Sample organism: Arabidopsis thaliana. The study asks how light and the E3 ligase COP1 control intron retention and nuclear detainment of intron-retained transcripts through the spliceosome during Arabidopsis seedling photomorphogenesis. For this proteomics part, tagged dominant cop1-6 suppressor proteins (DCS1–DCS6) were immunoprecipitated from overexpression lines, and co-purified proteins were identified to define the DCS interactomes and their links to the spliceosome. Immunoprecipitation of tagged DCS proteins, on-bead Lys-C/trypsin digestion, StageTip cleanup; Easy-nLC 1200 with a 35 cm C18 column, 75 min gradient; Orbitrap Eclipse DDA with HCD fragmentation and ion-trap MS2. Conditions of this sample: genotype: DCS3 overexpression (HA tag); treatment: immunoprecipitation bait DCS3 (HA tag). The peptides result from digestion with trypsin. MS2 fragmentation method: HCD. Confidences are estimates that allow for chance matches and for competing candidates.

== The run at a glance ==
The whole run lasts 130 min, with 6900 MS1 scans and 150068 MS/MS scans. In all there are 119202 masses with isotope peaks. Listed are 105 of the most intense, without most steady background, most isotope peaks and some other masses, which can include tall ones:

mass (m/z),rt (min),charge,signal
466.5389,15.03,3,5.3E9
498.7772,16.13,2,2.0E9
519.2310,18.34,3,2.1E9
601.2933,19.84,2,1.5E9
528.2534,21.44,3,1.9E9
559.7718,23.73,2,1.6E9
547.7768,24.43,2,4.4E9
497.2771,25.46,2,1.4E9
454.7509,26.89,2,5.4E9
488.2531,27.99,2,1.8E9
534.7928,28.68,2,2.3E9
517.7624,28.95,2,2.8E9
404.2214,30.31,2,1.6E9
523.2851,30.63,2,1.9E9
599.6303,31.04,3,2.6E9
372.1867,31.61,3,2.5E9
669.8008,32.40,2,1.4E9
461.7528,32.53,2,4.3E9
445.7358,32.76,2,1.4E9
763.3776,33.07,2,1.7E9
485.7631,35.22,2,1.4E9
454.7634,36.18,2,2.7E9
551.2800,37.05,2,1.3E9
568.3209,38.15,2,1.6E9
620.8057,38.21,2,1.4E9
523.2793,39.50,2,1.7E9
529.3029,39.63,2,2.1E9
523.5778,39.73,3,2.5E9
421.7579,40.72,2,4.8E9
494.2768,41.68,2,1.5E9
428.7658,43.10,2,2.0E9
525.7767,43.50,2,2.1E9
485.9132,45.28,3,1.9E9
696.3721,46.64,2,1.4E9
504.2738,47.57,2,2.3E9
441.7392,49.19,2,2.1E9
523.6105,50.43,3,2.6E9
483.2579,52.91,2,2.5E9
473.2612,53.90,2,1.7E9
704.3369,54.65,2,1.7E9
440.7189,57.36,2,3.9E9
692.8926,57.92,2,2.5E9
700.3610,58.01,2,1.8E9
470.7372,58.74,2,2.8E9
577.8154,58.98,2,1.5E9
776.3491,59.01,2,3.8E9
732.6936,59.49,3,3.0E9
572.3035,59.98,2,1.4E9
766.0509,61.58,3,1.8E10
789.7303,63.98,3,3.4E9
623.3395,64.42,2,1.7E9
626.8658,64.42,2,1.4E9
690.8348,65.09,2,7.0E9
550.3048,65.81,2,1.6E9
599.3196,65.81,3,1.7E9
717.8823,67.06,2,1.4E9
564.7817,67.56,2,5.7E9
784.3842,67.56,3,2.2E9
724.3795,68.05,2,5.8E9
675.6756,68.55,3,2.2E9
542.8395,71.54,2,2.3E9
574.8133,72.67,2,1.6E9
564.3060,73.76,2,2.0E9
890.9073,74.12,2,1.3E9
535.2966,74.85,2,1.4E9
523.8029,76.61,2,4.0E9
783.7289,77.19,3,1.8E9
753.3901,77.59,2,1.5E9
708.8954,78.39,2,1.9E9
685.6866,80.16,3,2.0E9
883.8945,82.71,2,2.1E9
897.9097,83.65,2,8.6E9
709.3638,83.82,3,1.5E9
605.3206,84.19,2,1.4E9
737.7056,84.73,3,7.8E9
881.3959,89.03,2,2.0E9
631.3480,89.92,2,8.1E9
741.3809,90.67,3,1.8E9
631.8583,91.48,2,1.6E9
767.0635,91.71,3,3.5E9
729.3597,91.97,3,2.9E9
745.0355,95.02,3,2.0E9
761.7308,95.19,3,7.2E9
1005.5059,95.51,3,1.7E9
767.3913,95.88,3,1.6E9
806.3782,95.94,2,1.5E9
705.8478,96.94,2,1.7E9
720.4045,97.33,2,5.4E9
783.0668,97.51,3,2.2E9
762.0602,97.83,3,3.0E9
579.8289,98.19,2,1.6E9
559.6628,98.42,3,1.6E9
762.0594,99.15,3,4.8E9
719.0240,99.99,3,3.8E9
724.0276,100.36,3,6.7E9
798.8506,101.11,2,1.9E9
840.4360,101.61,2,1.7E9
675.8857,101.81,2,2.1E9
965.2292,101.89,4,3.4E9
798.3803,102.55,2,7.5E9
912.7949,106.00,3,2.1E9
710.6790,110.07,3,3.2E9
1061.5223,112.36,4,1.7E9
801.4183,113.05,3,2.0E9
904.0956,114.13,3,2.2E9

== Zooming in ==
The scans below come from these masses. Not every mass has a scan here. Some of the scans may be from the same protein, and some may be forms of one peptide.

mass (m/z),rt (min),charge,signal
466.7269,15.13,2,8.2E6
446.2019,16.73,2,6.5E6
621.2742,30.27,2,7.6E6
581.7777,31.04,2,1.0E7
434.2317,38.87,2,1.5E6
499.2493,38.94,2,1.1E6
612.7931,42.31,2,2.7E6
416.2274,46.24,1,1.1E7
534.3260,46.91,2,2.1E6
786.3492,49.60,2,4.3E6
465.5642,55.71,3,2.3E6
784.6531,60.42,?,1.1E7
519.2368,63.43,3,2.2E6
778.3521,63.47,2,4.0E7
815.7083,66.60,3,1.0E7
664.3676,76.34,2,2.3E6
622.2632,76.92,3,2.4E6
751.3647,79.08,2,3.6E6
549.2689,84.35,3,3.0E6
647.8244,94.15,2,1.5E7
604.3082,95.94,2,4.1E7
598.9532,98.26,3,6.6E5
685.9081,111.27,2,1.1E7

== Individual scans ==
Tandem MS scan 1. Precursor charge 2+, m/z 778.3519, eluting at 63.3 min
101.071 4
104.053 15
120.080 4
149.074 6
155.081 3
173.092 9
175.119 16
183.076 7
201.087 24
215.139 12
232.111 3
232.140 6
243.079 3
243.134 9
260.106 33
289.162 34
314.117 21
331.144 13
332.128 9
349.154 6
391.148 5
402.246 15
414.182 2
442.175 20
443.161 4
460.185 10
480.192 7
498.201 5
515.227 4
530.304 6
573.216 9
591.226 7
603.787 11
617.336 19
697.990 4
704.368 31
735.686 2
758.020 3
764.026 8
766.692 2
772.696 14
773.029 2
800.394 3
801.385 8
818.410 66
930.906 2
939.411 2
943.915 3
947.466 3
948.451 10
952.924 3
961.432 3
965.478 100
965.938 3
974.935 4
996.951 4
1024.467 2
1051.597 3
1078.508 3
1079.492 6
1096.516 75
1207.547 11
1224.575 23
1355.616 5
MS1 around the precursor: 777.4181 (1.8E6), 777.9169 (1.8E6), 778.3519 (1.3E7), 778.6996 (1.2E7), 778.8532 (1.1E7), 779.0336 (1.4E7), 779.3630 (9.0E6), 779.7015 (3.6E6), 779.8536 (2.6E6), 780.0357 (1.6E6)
Suggested sequence: EAMQMFNSSQIGGR 99%
Fragment annotation: 965.478 y9, 1096.516 y10, 818.410 y8, 289.162 y3, 260.106 int(MQ), 704.368 y7, 201.087 b2, 1224.575 y11, 314.117 b3-H2O, 442.175 b4-H2O, 617.336 y6, 175.119 y1, 402.246 y4, 104.053 imm M, 331.144 int(AMQ), 603.787 y11-H2O(2+), 1207.547 y11-NH3, 948.451 y9-NH3, 460.185 b4, 173.092 a2, 332.128 b3, 573.216 b5-H2O, 801.385 y8-NH3, 480.192 int(MFNS), 591.226 b5, 183.076 b2-H2O, 1079.492 y10-NH3, 530.304 y5, 232.140 y2, 391.148 int(MQM), 1355.616 y12, 101.071 imm Q, 443.161 b4-NH3, 120.080 imm F, 232.111 int(MQ-CO), 947.466 y9-H2O, 800.394 y8-H2O, 1078.508 y10-H2O

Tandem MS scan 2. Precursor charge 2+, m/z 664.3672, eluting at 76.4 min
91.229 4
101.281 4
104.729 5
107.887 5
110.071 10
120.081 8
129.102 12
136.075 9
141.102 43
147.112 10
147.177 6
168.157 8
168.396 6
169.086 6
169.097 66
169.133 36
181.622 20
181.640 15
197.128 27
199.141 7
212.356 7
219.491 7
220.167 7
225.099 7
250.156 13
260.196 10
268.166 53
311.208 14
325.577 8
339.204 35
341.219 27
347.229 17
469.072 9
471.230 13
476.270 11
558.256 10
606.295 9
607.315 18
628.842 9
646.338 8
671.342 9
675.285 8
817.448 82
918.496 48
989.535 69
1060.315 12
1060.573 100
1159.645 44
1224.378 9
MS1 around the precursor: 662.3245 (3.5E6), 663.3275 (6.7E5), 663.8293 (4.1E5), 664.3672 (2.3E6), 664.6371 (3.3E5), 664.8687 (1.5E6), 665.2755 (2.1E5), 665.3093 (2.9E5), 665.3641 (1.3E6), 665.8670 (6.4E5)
Suggested sequence: APVAATPLMESLK 99%
Fragment annotation: 1060.573 y10, 817.448 y7, 989.535 y9, 169.097 b2, 268.166 b3, 918.496 y8, 1159.645 y11, 141.102 a2, 169.133 int(PV-CO), 339.204 b4, 197.128 int(PV), 607.315 y5, 347.229 y3, 311.208 a4, 471.230 int(PLME), 250.156 b3-H2O, 129.102 y1-H2O, 476.270 y4, 260.196 y2, 558.256 int(PLMES), 147.112 y1, 671.342 int(PLMESL), 628.842 y12(2+)

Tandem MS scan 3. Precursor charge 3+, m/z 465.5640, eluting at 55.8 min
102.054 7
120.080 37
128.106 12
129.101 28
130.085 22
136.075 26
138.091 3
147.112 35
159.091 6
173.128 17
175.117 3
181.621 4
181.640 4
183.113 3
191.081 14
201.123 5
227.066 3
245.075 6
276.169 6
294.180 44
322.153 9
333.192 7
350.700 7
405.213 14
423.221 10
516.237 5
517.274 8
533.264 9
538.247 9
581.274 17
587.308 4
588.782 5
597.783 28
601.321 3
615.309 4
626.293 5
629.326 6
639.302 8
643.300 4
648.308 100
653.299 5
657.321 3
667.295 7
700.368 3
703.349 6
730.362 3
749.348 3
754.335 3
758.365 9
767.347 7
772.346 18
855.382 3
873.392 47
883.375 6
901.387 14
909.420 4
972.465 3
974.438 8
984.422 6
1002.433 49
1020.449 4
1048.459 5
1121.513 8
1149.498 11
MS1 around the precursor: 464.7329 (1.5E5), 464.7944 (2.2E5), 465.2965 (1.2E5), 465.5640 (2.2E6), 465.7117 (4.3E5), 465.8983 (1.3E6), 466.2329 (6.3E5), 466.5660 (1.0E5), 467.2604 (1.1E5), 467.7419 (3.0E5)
Suggested sequence: VTERELEDEFK 99%
Fragment annotation: 648.308 y10(2+), 294.180 y2, 120.080 imm F, 147.112 y1, 129.101 y1-H2O, 597.783 y9(2+), 130.085 y1-NH3, 173.128 a2, 405.213 y3-H2O, 423.221 y3, 533.264 y8(2+), 538.247 y4, 639.302 y10-H2O(2+), 102.054 imm E, 667.295 y5, 276.169 y2-H2O, 245.075 int(ED), 516.237 int(TERE), 588.782 y9-H2O(2+), 201.123 b2, 909.420 y7, 615.309 b5, 183.113 b2-H2O, 227.066 int(ED-H2O), 972.465 b8

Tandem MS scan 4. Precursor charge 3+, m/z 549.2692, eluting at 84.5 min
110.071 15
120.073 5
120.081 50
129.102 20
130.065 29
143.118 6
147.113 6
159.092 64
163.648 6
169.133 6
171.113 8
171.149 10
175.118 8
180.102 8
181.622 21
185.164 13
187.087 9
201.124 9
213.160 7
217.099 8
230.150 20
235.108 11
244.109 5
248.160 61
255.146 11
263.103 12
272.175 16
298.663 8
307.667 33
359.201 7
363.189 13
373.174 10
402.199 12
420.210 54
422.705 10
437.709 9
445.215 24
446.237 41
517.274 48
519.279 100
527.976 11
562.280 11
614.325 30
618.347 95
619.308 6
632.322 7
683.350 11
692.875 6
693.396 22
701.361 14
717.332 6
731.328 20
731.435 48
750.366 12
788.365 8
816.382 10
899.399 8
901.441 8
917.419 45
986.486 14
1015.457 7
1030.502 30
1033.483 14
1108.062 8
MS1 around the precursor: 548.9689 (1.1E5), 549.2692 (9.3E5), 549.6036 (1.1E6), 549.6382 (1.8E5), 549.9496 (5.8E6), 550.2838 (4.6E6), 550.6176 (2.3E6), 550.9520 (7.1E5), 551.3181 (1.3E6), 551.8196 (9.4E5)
Suggested sequence: FDFLHGIDSPASSPR 99%
Fragment annotation: 120.081 imm F, 517.274 y5, 446.237 y4, 307.667 y6(2+), 614.325 y6, 272.175 y2, 110.071 imm H, 701.361 y7, 986.486 y10, 263.103 b2, 562.280 y11(2+), 255.146 y2-NH3, 683.350 y7-H2O, 235.108 a2, 373.174 int(GIDS), 816.382 y8, 175.118 y1, 298.663 y6-H2O(2+), 359.201 y3, 717.332 b6
Further peaks fit a co-eluting peptide: TKEEGWWLVVGDTK/3 at m/z 549.95, with 147.113 y1, 230.150 b2, 248.160 y2, 363.189 y3, 420.210 y4, 519.279 y5, 618.347 y6, 731.435 y7, 917.419 b7, 1030.502 b8

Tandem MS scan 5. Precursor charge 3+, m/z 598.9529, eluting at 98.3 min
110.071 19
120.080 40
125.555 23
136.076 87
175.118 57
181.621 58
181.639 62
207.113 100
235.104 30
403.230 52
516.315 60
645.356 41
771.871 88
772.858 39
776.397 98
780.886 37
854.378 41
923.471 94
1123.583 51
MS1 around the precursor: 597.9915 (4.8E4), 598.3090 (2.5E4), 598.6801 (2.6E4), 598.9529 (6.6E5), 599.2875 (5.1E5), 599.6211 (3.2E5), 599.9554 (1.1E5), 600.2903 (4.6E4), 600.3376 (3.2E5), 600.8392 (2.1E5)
Suggested sequence: AYQDGHSIFMELIDR 99%
Fragment annotation: 207.113 a2, 776.397 y6, 923.471 y7, 771.871 y13-H2O(2+), 136.076 imm Y, 516.315 y4, 175.118 y1, 403.230 y3, 1123.583 y9, 854.378 b8-H2O, 645.356 y5, 120.080 imm F, 780.886 y13(2+), 235.104 b2, 110.071 imm H

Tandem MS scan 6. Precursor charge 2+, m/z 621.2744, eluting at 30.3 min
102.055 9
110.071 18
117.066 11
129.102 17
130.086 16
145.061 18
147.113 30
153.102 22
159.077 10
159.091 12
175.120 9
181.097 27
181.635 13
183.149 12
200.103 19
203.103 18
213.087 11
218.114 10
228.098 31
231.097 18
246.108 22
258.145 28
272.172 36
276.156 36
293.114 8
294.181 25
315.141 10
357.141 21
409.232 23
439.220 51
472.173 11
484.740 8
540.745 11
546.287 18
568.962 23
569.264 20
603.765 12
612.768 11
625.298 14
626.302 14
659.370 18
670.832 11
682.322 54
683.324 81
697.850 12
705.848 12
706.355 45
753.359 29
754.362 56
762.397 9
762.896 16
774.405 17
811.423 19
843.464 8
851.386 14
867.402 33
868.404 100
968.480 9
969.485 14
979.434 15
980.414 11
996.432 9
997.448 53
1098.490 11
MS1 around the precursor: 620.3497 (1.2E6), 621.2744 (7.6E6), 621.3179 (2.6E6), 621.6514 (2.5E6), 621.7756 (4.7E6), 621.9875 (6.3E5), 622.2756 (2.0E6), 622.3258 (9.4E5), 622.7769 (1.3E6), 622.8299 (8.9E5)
Suggested sequence: SGTENAGWYEK 99%
Fragment annotation: 682.322 y5, 439.220 y3, 276.156 y2, 867.402 y7, 228.098 b3-H2O, 147.113 y1, 753.359 y6, 258.145 y2-H2O, 246.108 b3, 357.141 b4-H2O, 145.061 b2, 129.102 y1-H2O, 130.086 y1-NH3, 625.298 y4, 159.091 imm W, 117.066 a2, 612.768 precursor-NH3(2+), 472.173 b5-NH3, 218.114 a3, 996.432 y8, 102.055 imm E

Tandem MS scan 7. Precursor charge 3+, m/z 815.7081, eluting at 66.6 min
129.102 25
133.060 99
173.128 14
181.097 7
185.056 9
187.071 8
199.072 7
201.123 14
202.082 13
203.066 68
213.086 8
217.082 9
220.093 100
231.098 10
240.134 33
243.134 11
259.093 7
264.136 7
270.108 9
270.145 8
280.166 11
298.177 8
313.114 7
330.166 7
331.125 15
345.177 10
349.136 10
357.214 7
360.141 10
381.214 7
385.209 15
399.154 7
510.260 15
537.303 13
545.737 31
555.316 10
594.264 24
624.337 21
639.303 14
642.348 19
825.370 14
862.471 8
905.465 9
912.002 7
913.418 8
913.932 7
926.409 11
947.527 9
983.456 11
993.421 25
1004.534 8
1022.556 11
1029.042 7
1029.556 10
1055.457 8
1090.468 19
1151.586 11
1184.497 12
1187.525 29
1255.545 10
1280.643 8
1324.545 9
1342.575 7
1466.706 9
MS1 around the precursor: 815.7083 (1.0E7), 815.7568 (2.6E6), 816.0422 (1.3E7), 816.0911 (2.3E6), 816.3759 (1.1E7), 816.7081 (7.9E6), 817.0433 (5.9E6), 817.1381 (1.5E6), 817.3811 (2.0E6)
Suggested sequence: EKPTVSPPSVEEGETEEASLESN 90%
Fragment annotation: 220.093 y2, 133.060 y1, 203.066 y2-NH3, 240.134 b2-H2O, 624.337 b6-H2O, 1090.468 y10-H2O, 642.348 b6, 510.260 int(PPSVE), 385.209 int(PTVS), 331.125 y3-H2O, 201.123 int(TV), 173.128 int(TV-CO), 639.303 int(PPSVEE), 537.303 b5-H2O, 202.082 y2-H2O, 983.456 b19-H2O(2+), 1151.586 b11, 243.134 int(LE), 280.166 int(PTV-H2O), 1022.556 b10, 231.098 int(ET), 555.316 b5, 349.136 y3, 360.141 int(ETE), 217.082 int(ES), 1466.706 b14, 905.465 b9-H2O, 913.418 b17(2+), 187.071 int(EG), 1004.534 b10-H2O, 1280.643 b12, 213.086 int(ET-H2O), 298.177 int(PTV), 381.214 int(VSPP), 259.093 int(EE), 330.166 int(SLE), 199.072 int(ES-H2O)

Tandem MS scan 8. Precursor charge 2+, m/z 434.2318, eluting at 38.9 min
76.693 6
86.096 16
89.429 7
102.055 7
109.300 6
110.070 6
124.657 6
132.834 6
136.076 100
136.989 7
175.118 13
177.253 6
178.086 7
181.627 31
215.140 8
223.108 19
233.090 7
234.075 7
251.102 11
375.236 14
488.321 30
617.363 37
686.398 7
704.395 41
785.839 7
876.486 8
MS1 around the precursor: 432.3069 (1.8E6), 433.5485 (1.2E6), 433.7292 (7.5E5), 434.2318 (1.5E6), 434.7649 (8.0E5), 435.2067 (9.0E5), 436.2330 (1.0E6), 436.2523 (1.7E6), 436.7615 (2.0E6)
Suggested sequence: YSEISLR 99%
Fragment annotation: 136.076 imm Y, 704.395 y6, 617.363 y5, 488.321 y4, 223.108 a2, 86.096 imm L/I, 375.236 y3, 175.118 y1, 251.102 b2, 102.055 imm E, 233.090 b2-H2O

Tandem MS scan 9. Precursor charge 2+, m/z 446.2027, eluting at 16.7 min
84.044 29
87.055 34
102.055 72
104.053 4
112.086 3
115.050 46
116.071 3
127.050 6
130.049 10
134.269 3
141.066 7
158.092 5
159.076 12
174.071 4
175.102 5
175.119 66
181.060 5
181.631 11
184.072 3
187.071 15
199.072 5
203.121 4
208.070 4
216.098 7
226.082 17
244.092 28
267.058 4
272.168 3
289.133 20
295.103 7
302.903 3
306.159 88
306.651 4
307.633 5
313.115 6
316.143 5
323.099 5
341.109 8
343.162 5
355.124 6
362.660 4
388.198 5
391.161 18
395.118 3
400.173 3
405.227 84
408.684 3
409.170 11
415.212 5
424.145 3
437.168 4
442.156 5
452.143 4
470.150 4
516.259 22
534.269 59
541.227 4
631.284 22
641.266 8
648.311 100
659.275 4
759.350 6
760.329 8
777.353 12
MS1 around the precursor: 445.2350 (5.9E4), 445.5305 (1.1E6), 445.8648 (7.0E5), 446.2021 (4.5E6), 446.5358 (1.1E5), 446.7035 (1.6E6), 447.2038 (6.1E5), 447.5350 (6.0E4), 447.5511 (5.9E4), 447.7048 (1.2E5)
Suggested sequence: GGENEVMR 99%
Fragment annotation: 648.311 y5, 306.159 y2, 405.227 y3, 102.055 imm E, 175.119 y1, 534.269 y4, 115.050 b2, 87.055 a2, 84.044 imm E-H2O, 244.092 b3, 631.284 y5-NH3, 516.259 y4-H2O, 289.133 y2-NH3, 226.082 b3-H2O, 187.071 int(GE), 159.076 int(GE-CO), 777.353 y6, 341.109 b4-NH3, 760.329 y6-NH3, 216.098 a3, 759.350 y6-H2O, 316.143 y5-NH3(2+), 388.198 y3-NH3, 158.092 y1-NH3, 343.162 int(NEV), 470.150 b5-NH3, 104.053 imm M, 408.684 y7-H2O(2+), 112.086 imm R-NH3

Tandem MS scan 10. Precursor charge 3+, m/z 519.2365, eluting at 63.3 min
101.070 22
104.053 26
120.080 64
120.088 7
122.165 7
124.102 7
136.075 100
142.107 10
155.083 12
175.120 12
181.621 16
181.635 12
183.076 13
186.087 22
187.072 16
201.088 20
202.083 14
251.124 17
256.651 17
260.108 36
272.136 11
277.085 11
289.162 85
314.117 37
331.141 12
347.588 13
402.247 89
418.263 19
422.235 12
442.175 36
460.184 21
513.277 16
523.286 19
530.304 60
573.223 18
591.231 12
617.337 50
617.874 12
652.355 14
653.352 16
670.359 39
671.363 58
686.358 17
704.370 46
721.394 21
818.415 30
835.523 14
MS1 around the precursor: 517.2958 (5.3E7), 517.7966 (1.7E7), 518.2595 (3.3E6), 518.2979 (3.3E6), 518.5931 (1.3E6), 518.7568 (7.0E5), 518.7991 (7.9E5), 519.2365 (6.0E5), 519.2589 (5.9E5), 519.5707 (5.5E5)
The same neutral mass as scan 1, at another charge and at about the same time. The peaks in common include that scan's b5, y1, y3, y4, y5, y6, y7 and y8.
Suggested sequence: EAMQMFNSSQIGGR 99%
Fragment annotation: 402.247 y4, 289.162 y3, 120.080 imm F, 530.304 y5, 617.337 y6, 704.370 y7, 314.117 b3-H2O, 442.175 b4-H2O, 260.108 int(MQ), 818.415 y8, 104.053 imm M, 101.070 imm Q, 460.184 b4, 201.088 b2, 573.223 b5-H2O, 686.358 y7-H2O, 513.277 y5-NH3, 202.083 int(NS), 183.076 b2-H2O, 175.120 y1, 331.141 int(AMQ), 591.231 b5, 272.136 y3-NH3

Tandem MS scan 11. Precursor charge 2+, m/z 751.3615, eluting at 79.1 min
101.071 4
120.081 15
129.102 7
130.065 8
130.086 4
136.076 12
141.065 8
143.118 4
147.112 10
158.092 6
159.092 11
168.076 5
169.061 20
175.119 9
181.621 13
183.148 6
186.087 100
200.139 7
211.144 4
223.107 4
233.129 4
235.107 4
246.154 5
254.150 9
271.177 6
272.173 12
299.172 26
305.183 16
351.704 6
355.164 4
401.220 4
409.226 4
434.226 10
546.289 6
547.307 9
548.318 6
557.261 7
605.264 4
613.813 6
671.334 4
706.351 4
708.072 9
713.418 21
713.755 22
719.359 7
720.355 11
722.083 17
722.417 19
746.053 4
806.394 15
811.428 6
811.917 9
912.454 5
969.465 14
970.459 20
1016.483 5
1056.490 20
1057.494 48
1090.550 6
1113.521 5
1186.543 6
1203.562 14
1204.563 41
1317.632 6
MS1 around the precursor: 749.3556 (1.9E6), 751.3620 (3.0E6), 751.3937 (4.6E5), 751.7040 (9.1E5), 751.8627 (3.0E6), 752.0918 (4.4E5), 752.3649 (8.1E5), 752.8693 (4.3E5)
Suggested sequence: ANIFSYSGDLESAK 99%
Fragment annotation: 186.087 b2, 299.172 b3, 169.061 b2-NH3, 1056.490 y10, 305.183 y3, 120.081 imm F, 806.394 y8, 1203.562 y11, 969.465 y9, 136.076 imm Y, 434.226 y4, 147.112 y1, 547.307 y5, 719.359 y7, 129.102 y1-H2O, 200.139 y2-H2O, 158.092 a2, 271.177 a3, 1186.543 y11-NH3, 168.076 b2-H2O, 130.086 y1-NH3, 235.107 int(FS)

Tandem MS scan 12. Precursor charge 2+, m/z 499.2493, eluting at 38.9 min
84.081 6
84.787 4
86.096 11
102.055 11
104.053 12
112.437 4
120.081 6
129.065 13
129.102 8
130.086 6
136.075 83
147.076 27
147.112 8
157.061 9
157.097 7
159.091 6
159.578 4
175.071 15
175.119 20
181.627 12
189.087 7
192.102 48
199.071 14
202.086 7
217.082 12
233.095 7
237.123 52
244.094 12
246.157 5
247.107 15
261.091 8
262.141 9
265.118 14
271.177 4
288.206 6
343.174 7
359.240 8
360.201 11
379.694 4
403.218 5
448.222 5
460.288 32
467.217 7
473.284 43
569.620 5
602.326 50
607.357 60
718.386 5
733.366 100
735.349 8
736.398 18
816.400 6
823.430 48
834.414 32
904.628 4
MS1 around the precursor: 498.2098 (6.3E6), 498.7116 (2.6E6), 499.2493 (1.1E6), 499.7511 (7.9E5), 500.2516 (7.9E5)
Suggested sequence: SSSEFTALR 99%
Fragment annotation: 607.357 y5, 823.430 y7, 460.288 y4, 147.076 a2, 175.119 y1, 736.398 y6, 175.071 b2, 244.094 b3-H2O, 102.055 imm E, 86.096 imm L/I, 157.061 b2-H2O, 359.240 y3, 288.206 y2, 120.081 imm F, 718.386 y6-H2O, 403.218 y7-H2O(2+), 271.177 y2-NH3
Further peaks fit a co-eluting peptide: YTMEINAR/2 at m/z 499.24, with 246.157 y2, 265.118 b2, 360.201 y3, 473.284 y4, 602.326 y5, 733.366 y6, 834.414 y7

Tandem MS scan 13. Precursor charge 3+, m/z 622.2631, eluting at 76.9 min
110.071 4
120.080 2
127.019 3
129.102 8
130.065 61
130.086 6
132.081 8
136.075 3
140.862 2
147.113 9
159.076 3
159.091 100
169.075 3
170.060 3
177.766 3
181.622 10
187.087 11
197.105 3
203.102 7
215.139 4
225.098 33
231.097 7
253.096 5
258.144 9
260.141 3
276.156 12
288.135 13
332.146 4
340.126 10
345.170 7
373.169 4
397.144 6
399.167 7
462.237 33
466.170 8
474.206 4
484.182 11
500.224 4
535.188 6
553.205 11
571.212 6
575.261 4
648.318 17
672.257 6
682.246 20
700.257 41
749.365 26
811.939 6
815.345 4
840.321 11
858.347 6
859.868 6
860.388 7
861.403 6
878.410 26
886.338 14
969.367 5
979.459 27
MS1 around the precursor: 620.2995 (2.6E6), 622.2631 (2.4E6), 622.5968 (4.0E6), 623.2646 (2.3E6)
Suggested sequence: SHDGSSEWTETWWEK 99%
Fragment annotation: 159.091 imm W, 700.257 b7, 225.098 b2, 462.237 y3, 979.459 y7, 878.410 y6, 749.365 y5, 682.246 b7-H2O, 648.318 y4, 886.338 b8, 288.135 int(WT), 276.156 y2, 484.182 b5, 553.205 b6-H2O, 340.126 b3, 258.144 y2-H2O, 147.113 y1, 466.170 b5-H2O, 129.102 y1-H2O, 345.170 int(WW-CO), 203.102 int(TE-CO), 231.097 int(TE), 571.212 b6, 672.257 a7, 397.144 b4, 858.347 a8, 130.086 y1-NH3, 253.096 int(HD), 969.367 b9-H2O, 110.071 imm H, 373.169 int(WW), 332.146 int(TET), 197.105 a2, 260.141 int(WT-CO)

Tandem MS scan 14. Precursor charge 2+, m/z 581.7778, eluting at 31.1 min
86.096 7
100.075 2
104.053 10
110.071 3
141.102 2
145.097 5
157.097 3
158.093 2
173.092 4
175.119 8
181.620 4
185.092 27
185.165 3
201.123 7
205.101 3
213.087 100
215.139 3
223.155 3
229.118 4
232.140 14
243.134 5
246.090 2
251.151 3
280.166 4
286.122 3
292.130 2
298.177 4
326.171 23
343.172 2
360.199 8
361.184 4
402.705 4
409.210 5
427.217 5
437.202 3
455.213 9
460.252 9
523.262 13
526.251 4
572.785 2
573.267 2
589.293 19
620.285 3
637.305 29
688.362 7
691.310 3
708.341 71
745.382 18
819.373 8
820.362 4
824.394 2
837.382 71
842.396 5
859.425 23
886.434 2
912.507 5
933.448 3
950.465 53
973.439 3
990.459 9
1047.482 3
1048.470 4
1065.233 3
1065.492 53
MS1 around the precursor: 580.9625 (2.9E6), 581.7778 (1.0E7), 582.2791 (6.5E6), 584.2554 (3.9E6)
Suggested sequence: ATMNGVEVEGR 99%
Fragment annotation: 859.425 y8, 589.293 y5, 745.382 y7, 232.140 y2, 104.053 imm M, 460.252 y4, 990.459 y9, 175.119 y1, 688.362 y6, 842.396 y8-NH3, 145.097 a2, 173.092 b2, 361.184 y3, 286.122 b3-H2O, 973.439 y9-NH3, 343.172 y3-H2O, 573.267 precursor-NH3(2+), 158.093 y1-NH3

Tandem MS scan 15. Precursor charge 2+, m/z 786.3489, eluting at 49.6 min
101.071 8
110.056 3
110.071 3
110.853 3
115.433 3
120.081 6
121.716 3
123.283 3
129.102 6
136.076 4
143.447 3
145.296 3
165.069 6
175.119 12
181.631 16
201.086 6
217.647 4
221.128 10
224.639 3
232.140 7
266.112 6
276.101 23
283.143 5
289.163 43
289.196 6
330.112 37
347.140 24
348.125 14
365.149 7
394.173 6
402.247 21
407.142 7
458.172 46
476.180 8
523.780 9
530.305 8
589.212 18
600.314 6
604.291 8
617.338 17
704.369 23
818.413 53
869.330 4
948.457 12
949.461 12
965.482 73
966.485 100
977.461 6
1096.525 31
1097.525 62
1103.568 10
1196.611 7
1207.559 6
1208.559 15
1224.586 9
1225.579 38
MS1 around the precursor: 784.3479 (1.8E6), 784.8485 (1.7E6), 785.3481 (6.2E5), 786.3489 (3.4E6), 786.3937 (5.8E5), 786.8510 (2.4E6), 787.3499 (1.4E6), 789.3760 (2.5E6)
Relative to scan 1, the neutral mass is about 15.99 Da heavier. Recurring here: that scan's y4, y5, y6, y7, y8, y9, y10 and y11. Moved by the same mass: scan 1's b3 to 348.125, b4 to 476.180.
Suggested sequence: EAM(+15.99)QMFNSSQIGGR 99%
Fragment annotation: 965.482 y9, 818.413 y8, 458.172 b4-H2O, 289.163 y3, 330.112 b3-H2O, 1096.525 y10, 347.140 int(AM(+15.99)Q), 276.101 int(M(+15.99)Q), 704.369 y7, 402.247 y4, 589.212 b5-H2O, 617.338 y6, 348.125 b3, 949.461 y9-NH3 M+1, 175.119 y1, 948.457 y9-NH3, 1224.586 y11, 101.071 imm Q, 530.305 y5, 476.180 b4, 407.142 int(M(+15.99)QM), 232.140 y2, 120.081 imm F, 201.086 b2, 1207.559 y11-NH3, 600.314 y6-NH3

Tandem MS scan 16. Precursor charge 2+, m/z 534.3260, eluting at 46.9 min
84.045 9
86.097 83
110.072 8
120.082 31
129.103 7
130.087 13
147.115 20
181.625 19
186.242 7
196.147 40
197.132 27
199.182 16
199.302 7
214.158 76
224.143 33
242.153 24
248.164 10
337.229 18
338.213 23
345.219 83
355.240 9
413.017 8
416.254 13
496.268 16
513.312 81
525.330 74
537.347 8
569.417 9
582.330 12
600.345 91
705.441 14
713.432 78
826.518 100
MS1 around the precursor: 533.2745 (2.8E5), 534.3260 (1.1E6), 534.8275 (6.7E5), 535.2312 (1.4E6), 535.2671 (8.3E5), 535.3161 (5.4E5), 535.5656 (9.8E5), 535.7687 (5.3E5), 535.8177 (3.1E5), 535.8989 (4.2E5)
Suggested sequence: QIILSPAPTK 99%
Fragment annotation: 826.518 y8, 600.345 y6, 345.219 y3, 86.097 imm L/I, 513.312 y5, 713.432 y7, 214.158 a2, 525.330 precursor-H2O(2+), 224.143 b2-H2O, 242.153 b2, 338.213 b3-NH3, 147.115 y1, 337.229 b3-H2O, 705.441 b7-H2O, 416.254 y4, 130.087 y1-NH3, 582.330 y6-H2O, 248.164 y2, 355.240 b3, 84.045 imm Q-NH3, 537.347 b5-H2O, 129.103 y1-H2O

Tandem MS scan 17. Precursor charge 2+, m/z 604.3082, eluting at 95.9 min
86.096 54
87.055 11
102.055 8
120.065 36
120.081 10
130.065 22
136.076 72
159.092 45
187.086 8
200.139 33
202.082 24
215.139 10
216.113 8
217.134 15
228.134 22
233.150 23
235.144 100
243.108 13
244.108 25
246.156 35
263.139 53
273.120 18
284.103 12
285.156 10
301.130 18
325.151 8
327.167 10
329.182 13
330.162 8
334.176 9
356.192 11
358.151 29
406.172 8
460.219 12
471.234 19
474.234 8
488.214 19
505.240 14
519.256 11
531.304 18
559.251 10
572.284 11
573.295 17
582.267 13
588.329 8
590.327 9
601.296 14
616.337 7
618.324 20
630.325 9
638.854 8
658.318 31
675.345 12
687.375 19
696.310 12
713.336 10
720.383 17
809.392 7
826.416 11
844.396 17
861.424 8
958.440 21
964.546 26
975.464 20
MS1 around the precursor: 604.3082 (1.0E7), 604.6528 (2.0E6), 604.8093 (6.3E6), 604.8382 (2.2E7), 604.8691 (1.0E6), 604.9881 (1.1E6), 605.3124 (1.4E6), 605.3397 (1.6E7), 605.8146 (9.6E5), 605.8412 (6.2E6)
Suggested sequence: VYAGNLGWNLT 99%
Fragment annotation: 235.144 a2, 136.076 imm Y, 86.096 imm L/I, 263.139 b2, 159.092 imm W, 120.065 y1, 200.139 int(NL-CO), 658.318 b7-NH3, 358.151 int(GWN), 244.108 int(GW), 233.150 y2, 228.134 int(NL), 958.440 b9-NH3, 618.324 b6, 975.464 b9, 471.234 int(NLGW), 488.214 b5-NH3, 301.130 int(WN), 844.396 b8-NH3, 601.296 b6-NH3, 505.240 b5, 329.182 y3-H2O, 243.108 int(AGN), 675.345 b7, 356.192 int(AGNL), 87.055 imm N, 572.284 y5-H2O, 215.139 y2-H2O, 285.156 int(GNL), 334.176 b3, 590.327 a6, 216.113 int(GW-CO), 406.172 int(YAGN), 861.424 b8, 102.055 y1-H2O, 330.162 y3-NH3

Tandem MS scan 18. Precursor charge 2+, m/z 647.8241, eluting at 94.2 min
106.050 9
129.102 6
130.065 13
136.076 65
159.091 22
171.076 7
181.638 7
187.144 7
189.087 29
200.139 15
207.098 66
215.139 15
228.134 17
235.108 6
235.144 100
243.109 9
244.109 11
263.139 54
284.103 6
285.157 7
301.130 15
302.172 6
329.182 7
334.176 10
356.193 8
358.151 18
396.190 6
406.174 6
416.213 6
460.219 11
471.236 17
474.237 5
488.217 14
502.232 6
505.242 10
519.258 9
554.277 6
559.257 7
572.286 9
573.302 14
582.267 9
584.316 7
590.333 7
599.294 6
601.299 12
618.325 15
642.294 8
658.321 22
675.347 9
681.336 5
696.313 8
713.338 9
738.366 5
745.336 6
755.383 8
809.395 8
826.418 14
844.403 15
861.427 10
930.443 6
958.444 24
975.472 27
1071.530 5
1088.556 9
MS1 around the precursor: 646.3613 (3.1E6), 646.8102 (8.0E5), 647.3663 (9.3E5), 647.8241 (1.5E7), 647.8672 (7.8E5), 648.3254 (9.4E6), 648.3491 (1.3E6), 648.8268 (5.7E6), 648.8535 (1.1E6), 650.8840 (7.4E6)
Against scan 17, this peptide measures about 87.03 Da heavier. Recurring here: that scan's b2, b3, b5, b6, b7, b8 and b9. Moved by the same mass: scan 17's y1 to 207.098 (y2 here).
Suggested sequence: VYAGNLGWNLTS 99%
Fragment annotation: 235.144 a2, 207.098 y2, 136.076 imm Y, 263.139 b2, 189.087 y2-H2O, 975.472 b9, 958.444 b9-NH3, 159.091 imm W, 658.321 b7-NH3, 358.151 int(GWN), 471.236 int(NLGW), 228.134 int(NL), 618.325 b6, 844.403 b8-NH3, 301.130 int(WN), 215.139 int(LT), 200.139 int(NL-CO), 488.217 b5-NH3, 601.299 b6-NH3, 244.109 int(GW), 505.242 b5, 861.427 b8, 334.176 b3, 675.347 b7, 243.109 int(AGN), 1088.556 b10, 106.050 y1, 356.193 int(AGNL), 285.157 int(GNL), 590.333 a6, 329.182 int(NLT), 187.144 int(LT-CO), 416.213 y4-H2O, 406.174 int(YAGN), 302.172 y3-H2O, 235.108 int(YA), 1071.530 b10-NH3

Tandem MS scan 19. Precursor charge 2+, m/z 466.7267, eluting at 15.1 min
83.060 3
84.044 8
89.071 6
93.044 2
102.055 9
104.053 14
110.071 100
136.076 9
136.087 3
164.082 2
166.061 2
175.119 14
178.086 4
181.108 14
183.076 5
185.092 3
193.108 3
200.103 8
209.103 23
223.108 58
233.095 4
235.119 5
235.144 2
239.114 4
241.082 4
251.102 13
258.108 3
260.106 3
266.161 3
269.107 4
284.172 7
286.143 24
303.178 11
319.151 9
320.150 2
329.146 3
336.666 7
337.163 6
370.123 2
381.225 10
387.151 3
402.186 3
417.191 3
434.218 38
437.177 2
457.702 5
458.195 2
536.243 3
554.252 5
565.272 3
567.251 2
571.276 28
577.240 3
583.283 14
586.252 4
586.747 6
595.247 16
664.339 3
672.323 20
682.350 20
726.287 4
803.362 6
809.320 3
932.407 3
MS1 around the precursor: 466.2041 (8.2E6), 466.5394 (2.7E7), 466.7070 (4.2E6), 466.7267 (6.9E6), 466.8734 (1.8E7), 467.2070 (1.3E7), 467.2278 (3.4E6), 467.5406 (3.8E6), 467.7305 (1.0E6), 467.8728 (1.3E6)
Suggested sequence: SYVDSPHK 85%; anything else 15%
Fragment annotation: 110.071 imm H, 223.108 a2, 682.350 y6, 583.283 y5, 251.102 b2, 381.225 y3, 136.076 imm Y, 284.172 y2, 266.161 y2-H2O, 664.339 y6-H2O, 565.272 y5-H2O, 437.177 int(DSPH)

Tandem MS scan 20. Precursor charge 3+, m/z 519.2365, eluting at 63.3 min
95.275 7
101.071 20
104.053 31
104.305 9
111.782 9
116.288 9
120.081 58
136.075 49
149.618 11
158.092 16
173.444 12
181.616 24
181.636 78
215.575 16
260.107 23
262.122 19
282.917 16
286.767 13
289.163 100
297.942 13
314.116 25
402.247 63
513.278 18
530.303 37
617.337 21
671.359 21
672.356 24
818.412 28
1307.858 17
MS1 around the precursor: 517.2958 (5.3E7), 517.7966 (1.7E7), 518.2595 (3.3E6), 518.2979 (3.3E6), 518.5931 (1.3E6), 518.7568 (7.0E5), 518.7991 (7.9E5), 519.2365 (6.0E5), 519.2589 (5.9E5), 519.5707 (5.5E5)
Same precursor as scan 10 and at about the same time. The peaks in common include that scan's y3, y4, y5, y6 and y8.
Suggested sequence: EAMQMFNSSQIGGR 90%
Fragment annotation: 289.163 y3, 402.247 y4, 120.081 imm F, 530.303 y5, 104.053 imm M, 818.412 y8, 314.116 b3-H2O, 260.107 int(MQ), 617.337 y6, 101.071 imm Q, 513.278 y5-NH3, 158.092 y1-NH3

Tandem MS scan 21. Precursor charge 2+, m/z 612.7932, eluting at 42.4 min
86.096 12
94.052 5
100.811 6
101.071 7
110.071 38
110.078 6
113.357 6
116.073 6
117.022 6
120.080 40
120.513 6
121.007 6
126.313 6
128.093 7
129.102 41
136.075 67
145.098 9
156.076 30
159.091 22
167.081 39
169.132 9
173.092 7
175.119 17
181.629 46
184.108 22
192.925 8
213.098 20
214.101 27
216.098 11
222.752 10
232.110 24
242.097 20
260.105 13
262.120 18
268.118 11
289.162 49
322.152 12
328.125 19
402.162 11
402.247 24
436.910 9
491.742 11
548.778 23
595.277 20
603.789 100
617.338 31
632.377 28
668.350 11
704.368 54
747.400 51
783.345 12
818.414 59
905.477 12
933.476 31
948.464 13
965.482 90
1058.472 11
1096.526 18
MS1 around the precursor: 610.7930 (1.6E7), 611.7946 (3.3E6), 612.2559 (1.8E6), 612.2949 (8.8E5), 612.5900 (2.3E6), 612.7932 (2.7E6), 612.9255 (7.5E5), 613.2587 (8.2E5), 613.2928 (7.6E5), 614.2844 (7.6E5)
Against scan 10, this peptide measures about 331.12 Da lighter. Recurring here: scan 10's y1, y3, y4, y6, y7 and y8.
Suggested sequence: QMFNSSQIGGR 99%
Fragment annotation: 603.789 precursor-H2O(2+), 965.482 y9, 818.414 y8, 704.368 y7, 289.162 y3, 120.080 imm F, 617.338 y6, 402.247 y4, 232.110 a2, 242.097 b2-H2O, 1096.526 y10, 262.120 int(FN), 175.119 y1, 948.464 y9-NH3, 260.105 b2, 86.096 imm L/I, 216.098 int(SQ), 101.071 a1

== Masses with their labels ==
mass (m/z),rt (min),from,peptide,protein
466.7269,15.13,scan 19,SYVDSPHK,CP33
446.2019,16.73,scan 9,GGENEVMR,CP33
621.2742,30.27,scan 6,SGTENAGWYEK,ESV1
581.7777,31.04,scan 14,ATMNGVEVEGR,CP33
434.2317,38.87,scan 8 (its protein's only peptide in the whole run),YSEISLR,C2 NT-type domain-containing protein (A0A178W758) (rests on one peptide)
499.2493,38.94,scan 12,SSSEFTALR,Transducin/WD40 repeat-like superfamily protein (Q9SUT4)
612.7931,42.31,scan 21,QMFNSSQIGGR,CP33
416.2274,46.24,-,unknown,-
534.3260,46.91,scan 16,QIILSPAPTK,Transducin/WD40 repeat-like superfamily protein (Q9SUT4)
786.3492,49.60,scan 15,EAM(+15.99)QMFNSSQIGGR,CP33
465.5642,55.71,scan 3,VTERELEDEFK,RSZ21
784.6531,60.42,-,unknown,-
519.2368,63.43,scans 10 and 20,EAMQMFNSSQIGGR,CP33
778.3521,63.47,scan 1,EAMQMFNSSQIGGR,CP33
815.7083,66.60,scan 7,EKPTVSPPSVEEGETEEASLESN,CP33
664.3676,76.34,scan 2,APVAATPLMESLK,Uncharacterized protein (A0A5S9X4W7)
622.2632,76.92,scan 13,SHDGSSEWTETWWEK,ESV1
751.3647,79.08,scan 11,ANIFSYSGDLESAK,Uncharacterized protein (A0A5S9X4W7)
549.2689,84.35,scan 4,FDFLHGIDSPASSPR,Transducin/WD40 repeat-like superfamily protein (Q9SUT4)
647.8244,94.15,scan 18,VYAGNLGWNLTS,CP33
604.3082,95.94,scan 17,VYAGNLGWNLT,CP33
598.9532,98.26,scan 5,AYQDGHSIFMELIDR,At5g45510
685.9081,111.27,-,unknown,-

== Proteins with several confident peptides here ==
- Scans 1, 7, 9, 10, 14, 15, 17, 18, 19, 20 and 21: 8 peptides of RNA-binding protein CP33, chloroplastic (CP33, Q39061). These scans cover residues 172-185, 197-204, 213-232, 278-288 and 299-321 of its 329 residues.
- Scans 2 and 11: 2 peptides of Uncharacterized protein (At2g37400, A0A5S9X4W7). These scans cover residues 92-104 and 171-184 of its 333 residues.
- Scans 4, 12 and 16: 3 peptides of Transducin/WD40 repeat-like superfamily protein (At4g11270, Q9SUT4). These scans cover residues 498-512, 584-593 and 899-907 of its 1446 residues.
- Scans 6 and 13: 2 peptides of Protein EARLY STARVATION 1, chloroplastic (ESV1, F4I9G2). These scans cover residues 177-191 and 243-253 of its 426 residues.